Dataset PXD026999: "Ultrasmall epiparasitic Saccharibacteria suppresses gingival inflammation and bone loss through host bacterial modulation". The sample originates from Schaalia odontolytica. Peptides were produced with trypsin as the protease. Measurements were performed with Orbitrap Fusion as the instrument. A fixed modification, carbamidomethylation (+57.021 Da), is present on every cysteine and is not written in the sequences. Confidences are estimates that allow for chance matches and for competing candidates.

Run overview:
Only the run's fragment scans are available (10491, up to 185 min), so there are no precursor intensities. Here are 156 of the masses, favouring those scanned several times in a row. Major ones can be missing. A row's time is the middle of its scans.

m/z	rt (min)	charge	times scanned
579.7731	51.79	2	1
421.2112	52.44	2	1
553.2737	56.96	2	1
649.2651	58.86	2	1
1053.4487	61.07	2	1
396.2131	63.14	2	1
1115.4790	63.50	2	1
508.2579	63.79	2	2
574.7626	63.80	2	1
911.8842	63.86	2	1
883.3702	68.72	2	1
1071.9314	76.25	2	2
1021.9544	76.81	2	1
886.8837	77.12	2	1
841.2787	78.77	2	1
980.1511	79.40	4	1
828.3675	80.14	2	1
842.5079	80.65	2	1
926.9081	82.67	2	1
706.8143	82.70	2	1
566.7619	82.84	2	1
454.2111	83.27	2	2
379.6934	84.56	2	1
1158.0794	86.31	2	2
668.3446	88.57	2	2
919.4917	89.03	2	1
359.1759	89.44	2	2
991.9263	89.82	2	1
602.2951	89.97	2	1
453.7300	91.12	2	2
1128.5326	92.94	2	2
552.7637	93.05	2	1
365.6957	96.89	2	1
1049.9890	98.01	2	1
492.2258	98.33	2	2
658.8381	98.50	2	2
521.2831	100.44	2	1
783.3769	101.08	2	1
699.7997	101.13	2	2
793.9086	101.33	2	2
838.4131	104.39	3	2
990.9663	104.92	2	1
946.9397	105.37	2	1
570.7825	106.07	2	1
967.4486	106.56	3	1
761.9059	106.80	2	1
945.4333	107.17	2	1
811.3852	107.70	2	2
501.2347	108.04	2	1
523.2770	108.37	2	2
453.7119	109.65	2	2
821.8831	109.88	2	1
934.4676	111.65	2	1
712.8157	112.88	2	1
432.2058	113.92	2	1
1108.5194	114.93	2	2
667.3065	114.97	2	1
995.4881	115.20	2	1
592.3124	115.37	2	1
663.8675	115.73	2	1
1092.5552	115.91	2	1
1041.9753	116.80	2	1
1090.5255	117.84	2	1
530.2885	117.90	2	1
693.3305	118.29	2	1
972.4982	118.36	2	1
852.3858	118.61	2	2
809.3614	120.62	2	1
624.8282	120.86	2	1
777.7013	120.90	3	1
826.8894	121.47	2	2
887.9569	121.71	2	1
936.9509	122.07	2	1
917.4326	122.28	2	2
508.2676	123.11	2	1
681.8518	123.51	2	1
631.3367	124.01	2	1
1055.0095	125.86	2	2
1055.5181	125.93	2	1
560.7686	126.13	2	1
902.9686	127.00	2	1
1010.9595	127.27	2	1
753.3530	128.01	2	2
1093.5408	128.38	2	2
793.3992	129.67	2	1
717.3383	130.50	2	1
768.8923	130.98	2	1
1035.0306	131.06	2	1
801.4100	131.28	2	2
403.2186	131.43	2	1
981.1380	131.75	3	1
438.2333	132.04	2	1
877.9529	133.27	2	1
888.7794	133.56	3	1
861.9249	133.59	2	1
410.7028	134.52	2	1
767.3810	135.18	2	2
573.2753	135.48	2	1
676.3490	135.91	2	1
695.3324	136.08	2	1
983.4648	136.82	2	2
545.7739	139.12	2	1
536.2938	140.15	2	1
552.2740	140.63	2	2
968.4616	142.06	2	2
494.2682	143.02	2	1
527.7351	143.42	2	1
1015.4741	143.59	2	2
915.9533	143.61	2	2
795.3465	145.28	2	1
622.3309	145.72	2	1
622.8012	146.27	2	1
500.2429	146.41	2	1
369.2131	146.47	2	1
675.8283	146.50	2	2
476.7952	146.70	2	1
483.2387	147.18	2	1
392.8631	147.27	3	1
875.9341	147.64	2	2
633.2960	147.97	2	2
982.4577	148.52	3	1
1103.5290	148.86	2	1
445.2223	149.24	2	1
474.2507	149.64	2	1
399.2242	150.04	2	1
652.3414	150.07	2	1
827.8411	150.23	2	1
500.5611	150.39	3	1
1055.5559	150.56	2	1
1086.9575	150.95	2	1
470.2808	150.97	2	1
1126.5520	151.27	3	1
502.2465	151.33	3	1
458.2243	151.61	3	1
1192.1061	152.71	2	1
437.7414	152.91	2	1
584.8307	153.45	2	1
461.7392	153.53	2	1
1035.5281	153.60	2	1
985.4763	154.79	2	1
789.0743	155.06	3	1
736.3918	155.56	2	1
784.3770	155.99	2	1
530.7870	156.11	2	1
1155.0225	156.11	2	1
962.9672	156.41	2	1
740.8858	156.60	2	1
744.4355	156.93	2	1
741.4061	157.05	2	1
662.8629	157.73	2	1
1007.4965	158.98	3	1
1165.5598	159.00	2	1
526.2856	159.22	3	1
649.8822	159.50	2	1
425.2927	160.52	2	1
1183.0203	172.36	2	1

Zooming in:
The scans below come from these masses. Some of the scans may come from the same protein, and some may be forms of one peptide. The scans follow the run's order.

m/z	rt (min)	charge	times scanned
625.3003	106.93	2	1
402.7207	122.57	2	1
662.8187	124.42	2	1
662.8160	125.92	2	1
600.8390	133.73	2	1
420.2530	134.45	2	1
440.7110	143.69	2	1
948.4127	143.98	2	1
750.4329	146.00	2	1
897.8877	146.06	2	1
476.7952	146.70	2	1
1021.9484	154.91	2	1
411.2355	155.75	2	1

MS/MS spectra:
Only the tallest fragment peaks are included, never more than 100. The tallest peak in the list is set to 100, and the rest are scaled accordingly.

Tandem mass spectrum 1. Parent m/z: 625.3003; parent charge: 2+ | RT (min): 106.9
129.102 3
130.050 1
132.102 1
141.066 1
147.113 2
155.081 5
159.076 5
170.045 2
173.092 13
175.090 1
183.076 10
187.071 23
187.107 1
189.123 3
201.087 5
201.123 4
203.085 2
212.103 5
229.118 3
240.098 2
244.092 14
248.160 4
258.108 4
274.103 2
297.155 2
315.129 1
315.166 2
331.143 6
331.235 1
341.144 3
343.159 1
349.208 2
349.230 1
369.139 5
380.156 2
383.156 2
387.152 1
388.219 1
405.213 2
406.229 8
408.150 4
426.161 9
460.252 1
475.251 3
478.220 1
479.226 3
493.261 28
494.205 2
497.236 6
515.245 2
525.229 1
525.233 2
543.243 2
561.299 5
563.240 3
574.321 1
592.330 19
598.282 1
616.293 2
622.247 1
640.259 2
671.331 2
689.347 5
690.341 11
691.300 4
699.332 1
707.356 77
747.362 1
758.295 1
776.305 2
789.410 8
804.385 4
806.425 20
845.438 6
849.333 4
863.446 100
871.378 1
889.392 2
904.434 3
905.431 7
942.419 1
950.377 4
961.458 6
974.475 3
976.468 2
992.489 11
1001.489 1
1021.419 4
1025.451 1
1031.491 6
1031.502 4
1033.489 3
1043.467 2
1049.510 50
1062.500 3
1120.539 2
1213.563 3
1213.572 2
Marked peaks: [(147.113, "y1"), (248.160, "y2"), (349.208, "y3"), (406.229, "y4"), (493.261, "y5"), (592.330, "y6"), (707.356, "y7"), (806.425, "y8"), (863.446, "y9"), (992.489, "y10"), (1049.510, "y11"), (1120.539, "y12"), (201.087, "b2"), (258.108, "b3"), (387.152, "b4"), (543.243, "b6"), (129.102, "y1-18"), (388.219, "y4-18"), (475.251, "y5-18"), (574.321, "y6-18"), (689.347, "y7-18"), (845.438, "y9-18"), (974.475, "y10-18"), (1031.502, "y11-18"), (183.076, "b2-18"), (240.098, "b3-18"), (369.139, "b4-18"), (426.161, "b5-18"), (525.229, "b6-18"), (640.259, "b7-18"), (173.092, "a2"), (515.245, "a6"), (616.293, "precursor-18^2"), (141.066, "int. GT-18"), (159.076, "int. GT"), (187.071, "int. GE"), (187.107, "int. VS"), (244.092, "int. GEG"), (315.129, "int. AGEG"), (343.159, "int. GEGV")]
Match: EAGEGVDVSGTTK (confident, 99%)
Source protein: Large ribosomal subunit protein uL3 (rplC, A0A0V8RY32)

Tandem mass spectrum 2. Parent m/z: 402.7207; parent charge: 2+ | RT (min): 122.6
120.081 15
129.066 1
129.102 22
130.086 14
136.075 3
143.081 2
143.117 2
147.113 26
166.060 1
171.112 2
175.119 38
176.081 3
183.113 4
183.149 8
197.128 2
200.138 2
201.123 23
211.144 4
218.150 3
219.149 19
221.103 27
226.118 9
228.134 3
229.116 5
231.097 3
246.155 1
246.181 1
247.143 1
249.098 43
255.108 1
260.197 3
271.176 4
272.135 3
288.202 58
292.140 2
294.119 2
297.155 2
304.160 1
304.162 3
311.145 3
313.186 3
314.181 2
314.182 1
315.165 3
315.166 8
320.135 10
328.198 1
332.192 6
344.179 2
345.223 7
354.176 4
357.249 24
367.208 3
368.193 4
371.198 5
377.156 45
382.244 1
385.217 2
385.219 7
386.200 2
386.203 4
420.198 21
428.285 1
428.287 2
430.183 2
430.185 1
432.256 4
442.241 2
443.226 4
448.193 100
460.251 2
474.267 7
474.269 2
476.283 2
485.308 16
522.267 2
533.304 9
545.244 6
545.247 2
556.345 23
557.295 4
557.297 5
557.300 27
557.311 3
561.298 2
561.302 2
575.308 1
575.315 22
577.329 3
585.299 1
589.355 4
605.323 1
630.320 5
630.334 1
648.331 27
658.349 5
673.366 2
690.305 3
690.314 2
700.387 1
Marked peaks: [(147.113, "y1"), (260.197, "y2"), (357.249, "y3"), (428.287, "y4"), (485.308, "y5"), (556.345, "y6"), (249.098, "b2"), (320.135, "b3"), (377.156, "b4"), (448.193, "b5"), (545.247, "b6"), (129.102, "y1-18"), (130.086, "y1-17"), (430.183, "b5-18"), (221.103, "a2"), (292.140, "a3"), (420.198, "a5"), (129.066, "int. AG"), (183.149, "int. PI-28"), (211.144, "int. PI"), (226.118, "int. GAP"), (297.155, "int. AGAP")]
Match: (-17.03)-QHAGAPIK (confident, 98%)
Source protein: Large ribosomal subunit protein uL3 (rplC, A0A0V8RY32)

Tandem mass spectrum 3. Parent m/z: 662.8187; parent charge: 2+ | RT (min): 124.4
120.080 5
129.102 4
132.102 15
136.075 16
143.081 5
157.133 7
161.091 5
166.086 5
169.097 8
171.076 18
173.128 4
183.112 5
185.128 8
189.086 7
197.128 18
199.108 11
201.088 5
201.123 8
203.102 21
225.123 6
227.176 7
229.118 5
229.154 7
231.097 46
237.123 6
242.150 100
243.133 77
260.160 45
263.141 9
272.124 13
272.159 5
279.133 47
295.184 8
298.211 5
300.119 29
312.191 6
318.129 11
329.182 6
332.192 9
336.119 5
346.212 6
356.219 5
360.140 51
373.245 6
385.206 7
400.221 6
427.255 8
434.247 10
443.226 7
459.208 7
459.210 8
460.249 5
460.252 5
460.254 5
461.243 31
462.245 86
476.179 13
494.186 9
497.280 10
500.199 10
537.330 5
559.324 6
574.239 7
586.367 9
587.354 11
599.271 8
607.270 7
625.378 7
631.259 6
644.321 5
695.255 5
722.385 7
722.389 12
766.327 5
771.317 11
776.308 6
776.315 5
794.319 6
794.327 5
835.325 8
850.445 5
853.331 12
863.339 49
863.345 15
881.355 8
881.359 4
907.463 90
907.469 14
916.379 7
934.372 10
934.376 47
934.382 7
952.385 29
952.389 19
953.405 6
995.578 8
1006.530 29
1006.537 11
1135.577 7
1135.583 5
Marked peaks: [(132.102, "y1"), (260.160, "y2"), (373.245, "y3"), (231.097, "b2"), (360.140, "b3"), (459.208, "b4"), (574.239, "b5"), (631.259, "b6"), (794.319, "b7"), (881.355, "b8"), (952.389, "b9"), (242.150, "y2-18"), (243.133, "y2-17"), (356.219, "y3-17"), (427.255, "y4-17"), (776.308, "b7-18"), (863.339, "b8-18"), (934.376, "b9-18"), (203.102, "a2"), (766.327, "a7"), (272.124, "int. VDG"), (272.159, "int. SAI"), (336.119, "int. DGY"), (400.221, "int. SAIQ"), (136.075, "immonium Y")]
Match: TEEVDGYSAIQL (confident, 99%)
Source protein: Large ribosomal subunit protein uL3 (rplC, A0A0V8RY32)

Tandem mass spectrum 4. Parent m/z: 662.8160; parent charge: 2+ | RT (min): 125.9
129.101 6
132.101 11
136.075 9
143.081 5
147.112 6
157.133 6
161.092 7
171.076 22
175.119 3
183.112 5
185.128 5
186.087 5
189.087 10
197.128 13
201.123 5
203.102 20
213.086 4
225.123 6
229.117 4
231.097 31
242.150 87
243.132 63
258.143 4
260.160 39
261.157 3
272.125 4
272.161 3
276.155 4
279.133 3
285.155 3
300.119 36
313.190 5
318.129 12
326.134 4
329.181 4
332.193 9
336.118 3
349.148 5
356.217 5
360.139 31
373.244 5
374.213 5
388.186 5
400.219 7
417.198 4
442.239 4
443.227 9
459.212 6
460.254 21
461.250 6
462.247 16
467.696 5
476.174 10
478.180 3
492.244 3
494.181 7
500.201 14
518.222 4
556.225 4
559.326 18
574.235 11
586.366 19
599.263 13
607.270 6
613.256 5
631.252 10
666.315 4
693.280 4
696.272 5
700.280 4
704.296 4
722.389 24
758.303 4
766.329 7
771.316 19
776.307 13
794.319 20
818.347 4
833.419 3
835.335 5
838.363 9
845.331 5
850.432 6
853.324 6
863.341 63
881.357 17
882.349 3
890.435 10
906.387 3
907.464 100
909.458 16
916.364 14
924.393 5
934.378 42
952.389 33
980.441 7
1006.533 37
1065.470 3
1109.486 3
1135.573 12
The same precursor as scan 3. Recurring here: scan 3's b5, b6, b7, b8, b9, y1, y2 and y3.
Marked peaks: [(132.101, "y1"), (260.160, "y2"), (373.244, "y3"), (231.097, "b2"), (360.139, "b3"), (459.212, "b4"), (574.235, "b5"), (631.252, "b6"), (794.319, "b7"), (881.357, "b8"), (952.389, "b9"), (1065.470, "b10"), (242.150, "y2-18"), (243.132, "y2-17"), (356.217, "y3-17"), (213.086, "b2-18"), (556.225, "b5-18"), (776.307, "b7-18"), (863.341, "b8-18"), (934.378, "b9-18"), (203.102, "a2"), (766.329, "a7"), (924.393, "a9"), (272.125, "int. VDG"), (272.161, "int. SAI"), (336.118, "int. DGY"), (400.219, "int. SAIQ"), (136.075, "immonium Y")]
Match: TEEVDGYSAIQL (confident, 99%)
Source protein: Large ribosomal subunit protein uL3 (rplC, A0A0V8RY32)

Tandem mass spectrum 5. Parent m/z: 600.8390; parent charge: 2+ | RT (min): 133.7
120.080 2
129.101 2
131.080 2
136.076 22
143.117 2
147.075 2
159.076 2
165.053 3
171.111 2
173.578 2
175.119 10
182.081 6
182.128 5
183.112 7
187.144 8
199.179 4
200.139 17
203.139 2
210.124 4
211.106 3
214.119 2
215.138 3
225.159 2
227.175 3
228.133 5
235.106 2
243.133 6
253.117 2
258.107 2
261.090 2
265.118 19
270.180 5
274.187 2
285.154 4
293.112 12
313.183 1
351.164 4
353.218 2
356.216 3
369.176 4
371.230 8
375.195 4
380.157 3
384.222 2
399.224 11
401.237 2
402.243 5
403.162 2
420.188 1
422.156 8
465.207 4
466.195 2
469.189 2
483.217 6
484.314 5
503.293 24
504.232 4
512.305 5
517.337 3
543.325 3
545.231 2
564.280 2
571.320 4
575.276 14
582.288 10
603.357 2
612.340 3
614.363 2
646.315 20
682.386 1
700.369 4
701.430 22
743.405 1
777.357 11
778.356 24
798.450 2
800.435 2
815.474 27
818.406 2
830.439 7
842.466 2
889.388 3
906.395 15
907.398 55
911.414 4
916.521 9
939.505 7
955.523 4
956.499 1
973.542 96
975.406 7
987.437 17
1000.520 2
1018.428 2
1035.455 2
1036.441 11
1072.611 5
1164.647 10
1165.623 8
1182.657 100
Marked peaks: [(175.119, "y1"), (274.187, "y2"), (402.243, "y3"), (503.293, "y4"), (701.430, "y6"), (815.474, "y7"), (916.521, "y8"), (973.542, "y9"), (1072.611, "y10"), (228.133, "b2"), (285.154, "b3"), (798.450, "y7-17"), (955.523, "y9-18"), (210.124, "b2-18"), (211.106, "b2-17"), (369.176, "b4-17"), (483.217, "b5-17"), (582.288, "b6-17"), (200.139, "a2")]
Match: QVGTNVVTQVR (confident, 99%)
Source protein: Large ribosomal subunit protein uL3 (rplC, A0A0V8RY32)

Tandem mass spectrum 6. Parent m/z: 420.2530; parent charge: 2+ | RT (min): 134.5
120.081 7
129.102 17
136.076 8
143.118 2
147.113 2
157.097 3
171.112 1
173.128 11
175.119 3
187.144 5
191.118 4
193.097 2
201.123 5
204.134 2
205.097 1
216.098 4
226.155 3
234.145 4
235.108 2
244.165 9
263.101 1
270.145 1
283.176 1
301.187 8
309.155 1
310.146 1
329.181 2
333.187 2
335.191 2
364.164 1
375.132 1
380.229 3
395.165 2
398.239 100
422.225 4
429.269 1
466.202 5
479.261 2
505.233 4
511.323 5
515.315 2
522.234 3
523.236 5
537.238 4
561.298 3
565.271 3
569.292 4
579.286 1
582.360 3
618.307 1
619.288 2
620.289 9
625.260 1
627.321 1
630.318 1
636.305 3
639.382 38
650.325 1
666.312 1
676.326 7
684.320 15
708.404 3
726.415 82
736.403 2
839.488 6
Marked peaks: [(147.113, "y1"), (244.165, "y2"), (301.187, "y3"), (398.239, "y4"), (511.323, "y5"), (582.360, "y6"), (639.382, "y7"), (726.415, "y8"), (201.123, "b2"), (329.181, "b4"), (129.102, "y1-18"), (226.155, "y2-18"), (283.176, "y3-18"), (380.229, "y4-18"), (708.404, "y8-18"), (173.128, "a2"), (216.098, "int. SGA")]
Match: ISGAIPGPK (confident, 99%)
Source protein: Large ribosomal subunit protein uL3 (rplC, A0A0V8RY32)

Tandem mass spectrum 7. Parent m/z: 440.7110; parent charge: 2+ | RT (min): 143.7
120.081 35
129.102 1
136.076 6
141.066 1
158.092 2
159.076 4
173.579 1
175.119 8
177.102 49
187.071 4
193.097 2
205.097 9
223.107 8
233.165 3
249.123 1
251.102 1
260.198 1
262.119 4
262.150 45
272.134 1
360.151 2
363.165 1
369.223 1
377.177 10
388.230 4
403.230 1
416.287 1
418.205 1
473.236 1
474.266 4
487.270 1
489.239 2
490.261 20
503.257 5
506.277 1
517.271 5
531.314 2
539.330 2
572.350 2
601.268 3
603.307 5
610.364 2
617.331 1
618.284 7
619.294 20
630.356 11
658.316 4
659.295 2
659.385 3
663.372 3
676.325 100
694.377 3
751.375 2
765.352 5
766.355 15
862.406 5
Marked peaks: [(175.119, "y1"), (262.150, "y2"), (377.177, "y3"), (490.261, "y4"), (676.325, "y6"), (205.097, "b2"), (262.119, "b3"), (158.092, "y1-17"), (360.151, "y3-17"), (473.236, "y4-17"), (658.316, "y6-18"), (659.295, "y6-17"), (177.102, "a2"), (159.076, "int. GE-28"), (187.071, "int. GE"), (120.081, "immonium F")]
Match: GFGEIDSR (confident, 99%)
Source protein: Large ribosomal subunit protein uL3 (rplC, A0A0V8RY32)

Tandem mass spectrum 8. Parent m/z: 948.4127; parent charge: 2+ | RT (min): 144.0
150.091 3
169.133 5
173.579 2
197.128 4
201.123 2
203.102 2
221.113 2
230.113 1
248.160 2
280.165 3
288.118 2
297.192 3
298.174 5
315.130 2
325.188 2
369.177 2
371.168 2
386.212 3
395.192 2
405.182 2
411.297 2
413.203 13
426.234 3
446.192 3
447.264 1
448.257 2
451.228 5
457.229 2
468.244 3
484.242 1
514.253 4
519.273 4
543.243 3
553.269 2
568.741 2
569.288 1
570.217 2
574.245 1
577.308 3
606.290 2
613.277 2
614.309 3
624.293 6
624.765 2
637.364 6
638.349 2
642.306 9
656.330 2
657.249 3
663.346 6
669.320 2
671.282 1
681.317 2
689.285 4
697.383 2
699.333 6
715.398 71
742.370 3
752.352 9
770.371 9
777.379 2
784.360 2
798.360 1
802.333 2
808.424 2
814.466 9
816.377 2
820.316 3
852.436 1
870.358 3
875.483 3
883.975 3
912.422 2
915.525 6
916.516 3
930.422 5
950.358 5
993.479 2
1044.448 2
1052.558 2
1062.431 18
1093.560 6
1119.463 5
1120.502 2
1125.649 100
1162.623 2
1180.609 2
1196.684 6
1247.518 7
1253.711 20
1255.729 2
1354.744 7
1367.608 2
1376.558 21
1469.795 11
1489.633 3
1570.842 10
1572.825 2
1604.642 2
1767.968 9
Marked peaks: [(221.113, "y2"), (570.217, "b5"), (657.249, "b6"), (820.316, "b7"), (1062.431, "b9"), (1119.463, "b10"), (1247.518, "b11"), (1376.558, "b12"), (1489.633, "b13"), (1604.642, "b14"), (203.102, "y2-18"), (816.377, "y8-18"), (1044.448, "b9-18")]
Match: TSEHDSYELGQELDATT (probable, 90%)
Source protein: Large ribosomal subunit protein uL3 (rplC, A0A0V8RY32)

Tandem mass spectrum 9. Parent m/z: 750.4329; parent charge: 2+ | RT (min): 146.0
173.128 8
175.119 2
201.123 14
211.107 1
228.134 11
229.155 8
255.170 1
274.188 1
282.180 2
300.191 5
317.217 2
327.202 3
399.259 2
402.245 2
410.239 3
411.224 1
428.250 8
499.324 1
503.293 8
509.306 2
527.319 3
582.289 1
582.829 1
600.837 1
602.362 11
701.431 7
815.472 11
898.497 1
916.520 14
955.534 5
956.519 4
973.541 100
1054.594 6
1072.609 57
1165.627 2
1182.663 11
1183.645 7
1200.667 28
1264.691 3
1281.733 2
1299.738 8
Compared with scan 5, this peptide measures about 299.19 Da heavier. Shared peaks include that scan's y2, y3, y4, y6, y7, y8, y9 and y10. Moved by the same mass: scan 5's b2 to 527.319 (b5 here).
Marked peaks: [(175.119, "y1"), (274.188, "y2"), (402.245, "y3"), (503.293, "y4"), (602.362, "y5"), (701.431, "y6"), (815.472, "y7"), (916.520, "y8"), (973.541, "y9"), (1072.609, "y10"), (1200.667, "y11"), (600.837, "y11^2"), (1299.738, "y12"), (201.123, "b2"), (300.191, "b3"), (428.250, "b4"), (527.319, "b5"), (898.497, "b9"), (955.534, "y9-18"), (956.519, "y9-17"), (1054.594, "y10-18"), (1182.663, "y11-18"), (1183.645, "y11-17"), (1281.733, "y12-18"), (282.180, "b3-18"), (410.239, "b4-18"), (411.224, "b4-17"), (509.306, "b5-18"), (173.128, "a2"), (499.324, "a5"), (228.134, "int. VQ"), (327.202, "int. VVQ")]
Match: TVVQVGTNVVTQVR (confident, 99%)
Source protein: Large ribosomal subunit protein uL3 (rplC, A0A0V8RY32)

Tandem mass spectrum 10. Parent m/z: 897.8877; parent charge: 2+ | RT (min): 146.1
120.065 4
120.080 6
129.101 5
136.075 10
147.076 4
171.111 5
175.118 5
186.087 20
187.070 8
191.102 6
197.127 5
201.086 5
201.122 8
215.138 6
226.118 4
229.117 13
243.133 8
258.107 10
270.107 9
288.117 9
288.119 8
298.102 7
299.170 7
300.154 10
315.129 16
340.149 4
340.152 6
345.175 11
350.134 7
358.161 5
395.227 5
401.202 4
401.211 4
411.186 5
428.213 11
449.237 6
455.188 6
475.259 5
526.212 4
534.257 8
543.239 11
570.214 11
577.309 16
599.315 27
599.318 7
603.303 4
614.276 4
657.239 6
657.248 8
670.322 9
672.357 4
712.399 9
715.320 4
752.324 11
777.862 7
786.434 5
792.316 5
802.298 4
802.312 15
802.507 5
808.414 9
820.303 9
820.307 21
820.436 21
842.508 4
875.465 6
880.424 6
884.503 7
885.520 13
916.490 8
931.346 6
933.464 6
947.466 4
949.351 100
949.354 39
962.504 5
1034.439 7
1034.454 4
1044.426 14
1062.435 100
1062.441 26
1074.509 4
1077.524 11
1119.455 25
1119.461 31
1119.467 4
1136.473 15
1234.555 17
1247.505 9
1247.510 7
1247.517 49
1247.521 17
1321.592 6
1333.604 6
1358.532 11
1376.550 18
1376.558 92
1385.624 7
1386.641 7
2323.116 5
Against scan 8, this peptide measures about 101.05 Da lighter. Recurring here: that scan's b5, b6, b7, b9, b10, b11 and b12. Shifted by that mass: that scan's y2 to 120.065 (y1 here).
Marked peaks: [(120.065, "y1"), (191.102, "y2"), (455.188, "b4"), (570.214, "b5"), (657.248, "b6"), (820.307, "b7"), (949.354, "b8"), (1062.435, "b9"), (1119.461, "b10"), (1247.517, "b11"), (1376.558, "b12"), (288.119, "y3-18"), (401.202, "y4-18"), (715.320, "y7-18"), (802.298, "b7-18"), (931.346, "b8-18"), (1044.426, "b9-18"), (1358.532, "b12-18"), (792.316, "a7"), (1034.439, "a9"), (299.170, "int. LGQ"), (300.154, "int. ELG"), (315.129, "int. GQE"), (340.149, "int. ELD-18"), (358.161, "int. ELD"), (428.213, "int. ELGQ"), (136.075, "immonium Y")]
Match: TSEHDSYELGQELDAT (confident, 99%)
Source protein: Large ribosomal subunit protein uL3 (rplC, A0A0V8RY32)

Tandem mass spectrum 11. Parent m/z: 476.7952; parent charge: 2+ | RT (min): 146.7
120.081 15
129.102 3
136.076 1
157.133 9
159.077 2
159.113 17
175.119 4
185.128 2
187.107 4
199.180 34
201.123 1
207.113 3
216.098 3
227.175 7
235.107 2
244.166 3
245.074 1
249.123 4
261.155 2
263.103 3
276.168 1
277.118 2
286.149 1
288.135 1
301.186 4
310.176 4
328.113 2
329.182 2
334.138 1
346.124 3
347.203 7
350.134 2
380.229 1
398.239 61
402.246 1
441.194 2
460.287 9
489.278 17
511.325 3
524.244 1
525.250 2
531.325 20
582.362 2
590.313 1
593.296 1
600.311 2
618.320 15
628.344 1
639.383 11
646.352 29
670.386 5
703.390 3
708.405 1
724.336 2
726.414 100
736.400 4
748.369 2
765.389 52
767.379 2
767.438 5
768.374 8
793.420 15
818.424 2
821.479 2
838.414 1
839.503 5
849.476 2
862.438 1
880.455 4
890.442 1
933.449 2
Compared with scan 6, the neutral mass is about 113.08 Da heavier. Shared peaks include scan 6's y2, y3, y4, y5, y6, y7 and y8.
Marked peaks: [(244.166, "y2"), (301.186, "y3"), (398.239, "y4"), (511.325, "y5"), (582.362, "y6"), (639.383, "y7"), (726.414, "y8"), (839.503, "y9"), (227.175, "b2"), (129.102, "y1-18"), (380.229, "y4-18"), (708.405, "y8-18"), (821.479, "y9-18"), (199.180, "a2"), (157.133, "int. AI-28"), (185.128, "int. AI"), (201.123, "int. IS"), (216.098, "int. SGA"), (329.182, "int. ISGA")]
Match: LISGAIPGPK (confident, 99%)
Source protein: Large ribosomal subunit protein uL3 (rplC, A0A0V8RY32)

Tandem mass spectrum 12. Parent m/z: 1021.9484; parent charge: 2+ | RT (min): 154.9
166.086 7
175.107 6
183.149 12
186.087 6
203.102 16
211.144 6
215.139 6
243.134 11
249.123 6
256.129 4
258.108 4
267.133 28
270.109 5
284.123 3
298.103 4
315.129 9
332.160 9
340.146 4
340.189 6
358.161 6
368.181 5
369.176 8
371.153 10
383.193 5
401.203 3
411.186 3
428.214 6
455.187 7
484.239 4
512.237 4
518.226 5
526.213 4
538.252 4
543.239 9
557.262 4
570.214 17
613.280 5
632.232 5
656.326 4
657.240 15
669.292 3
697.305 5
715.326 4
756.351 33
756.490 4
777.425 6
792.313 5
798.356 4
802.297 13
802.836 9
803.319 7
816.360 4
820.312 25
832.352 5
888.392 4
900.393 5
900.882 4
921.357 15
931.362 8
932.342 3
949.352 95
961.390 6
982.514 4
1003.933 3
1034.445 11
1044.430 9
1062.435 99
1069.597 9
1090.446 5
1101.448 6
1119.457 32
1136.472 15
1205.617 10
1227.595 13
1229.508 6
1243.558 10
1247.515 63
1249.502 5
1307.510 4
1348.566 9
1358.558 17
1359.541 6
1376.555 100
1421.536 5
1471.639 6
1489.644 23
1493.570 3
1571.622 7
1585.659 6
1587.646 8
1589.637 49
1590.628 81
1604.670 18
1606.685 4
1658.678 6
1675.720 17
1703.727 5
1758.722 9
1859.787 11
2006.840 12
Relative to scan 8, the neutral mass is about 147.07 Da heavier. The peaks in common include scan 8's b6, b7, b9, b10, b11, b12, b13 and b14. Moved by the same mass: that scan's y2 to 368.181 (y3 here).
Marked peaks: [(166.086, "y1"), (267.133, "y2"), (368.181, "y3"), (455.187, "b4"), (570.214, "b5"), (657.240, "b6"), (820.312, "b7"), (949.352, "b8"), (1062.435, "b9"), (1119.457, "b10"), (1247.515, "b11"), (1376.555, "b12"), (1489.644, "b13"), (1604.670, "b14"), (802.836, "b14^2"), (249.123, "y2-18"), (802.297, "b7-18"), (1044.430, "b9-18"), (1101.448, "b10-18"), (1229.508, "b11-18"), (1358.558, "b12-18"), (1359.541, "b12-17"), (1471.639, "b13-18"), (1587.646, "b14-17"), (1658.678, "b15-17"), (1859.787, "b17-18"), (792.313, "a7"), (921.357, "a8"), (1034.445, "a9"), (1348.566, "a12"), (175.107, "int. TT-28"), (186.087, "int. GQ"), (203.102, "int. TT"), (215.139, "int. EL-28"), (243.134, "int. EL"), (258.108, "int. QE"), (315.129, "int. GQE"), (358.161, "int. ELD"), (401.203, "int. LDAT"), (428.214, "int. ELGQ")]
Match: TSEHDSYELGQELDATTF (confident, 99%)
Source protein: Large ribosomal subunit protein uL3 (rplC, A0A0V8RY32)

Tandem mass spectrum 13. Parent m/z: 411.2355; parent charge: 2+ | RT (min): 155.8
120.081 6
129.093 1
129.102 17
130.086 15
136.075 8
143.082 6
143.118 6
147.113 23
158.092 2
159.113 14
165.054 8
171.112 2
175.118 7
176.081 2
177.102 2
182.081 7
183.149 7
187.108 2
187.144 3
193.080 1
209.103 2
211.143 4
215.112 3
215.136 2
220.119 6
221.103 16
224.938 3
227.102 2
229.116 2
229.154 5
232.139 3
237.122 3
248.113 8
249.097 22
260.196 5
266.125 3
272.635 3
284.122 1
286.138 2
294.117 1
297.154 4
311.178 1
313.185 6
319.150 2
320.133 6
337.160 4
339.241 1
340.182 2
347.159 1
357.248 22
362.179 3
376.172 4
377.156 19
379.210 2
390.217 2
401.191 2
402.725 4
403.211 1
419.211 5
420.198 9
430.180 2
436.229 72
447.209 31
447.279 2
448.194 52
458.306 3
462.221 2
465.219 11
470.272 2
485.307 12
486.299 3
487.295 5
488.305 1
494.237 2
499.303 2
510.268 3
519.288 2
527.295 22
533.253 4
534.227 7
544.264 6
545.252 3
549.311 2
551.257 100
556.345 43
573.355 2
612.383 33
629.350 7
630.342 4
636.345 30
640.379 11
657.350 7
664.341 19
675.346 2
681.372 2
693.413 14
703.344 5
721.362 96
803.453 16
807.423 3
Relative to scan 2, the neutral mass is about 17.03 Da heavier. Shared peaks include that scan's y1, y2, y3, y5 and y6. Moved by the same mass: that scan's b2 to 266.125, b3 to 337.160, b5 to 465.219.
Marked peaks: [(147.113, "y1"), (260.196, "y2"), (357.248, "y3"), (485.307, "y5"), (556.345, "y6"), (266.125, "b2"), (337.160, "b3"), (465.219, "b5"), (129.102, "y1-18"), (130.086, "y1-17"), (339.241, "y3-18"), (248.113, "b2-18"), (249.097, "b2-17"), (319.150, "b3-18"), (320.133, "b3-17"), (376.172, "b4-18"), (377.156, "b4-17"), (447.209, "b5-18"), (448.194, "b5-17"), (544.264, "b6-18"), (545.252, "b6-17"), (272.635, "b6-18^2"), (657.350, "b7-18"), (402.725, "precursor-17^2"), (297.154, "int. AGAP")]
Match: QHAGAPIK (confident, 99%)
Source protein: Large ribosomal subunit protein uL3 (rplC, A0A0V8RY32)

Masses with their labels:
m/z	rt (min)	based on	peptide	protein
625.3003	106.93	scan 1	EAGEGVDVSGTTK	rplC
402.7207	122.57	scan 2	(-17.03)-QHAGAPIK	rplC
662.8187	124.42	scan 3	TEEVDGYSAIQL	rplC
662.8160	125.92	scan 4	TEEVDGYSAIQL	rplC
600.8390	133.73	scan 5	QVGTNVVTQVR	rplC
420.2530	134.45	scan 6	ISGAIPGPK	rplC
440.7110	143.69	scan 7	GFGEIDSR	rplC
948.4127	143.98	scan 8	TSEHDSYELGQELDATT	rplC
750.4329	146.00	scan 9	TVVQVGTNVVTQVR	rplC
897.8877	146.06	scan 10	TSEHDSYELGQELDAT	rplC
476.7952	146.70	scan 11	LISGAIPGPK	rplC
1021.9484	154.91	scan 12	TSEHDSYELGQELDATTF	rplC
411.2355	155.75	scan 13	QHAGAPIK	rplC

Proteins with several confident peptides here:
- Scans 1, 2, 3, 4, 5, 6, 7, 8, 9, 10, 11, 12 and 13: 11 peptides of Large ribosomal subunit protein uL3 (rplC, A0A0V8RY32). These scans cover residues 6-13, 36-69, 95-125 and 199-208 of its 221 residues.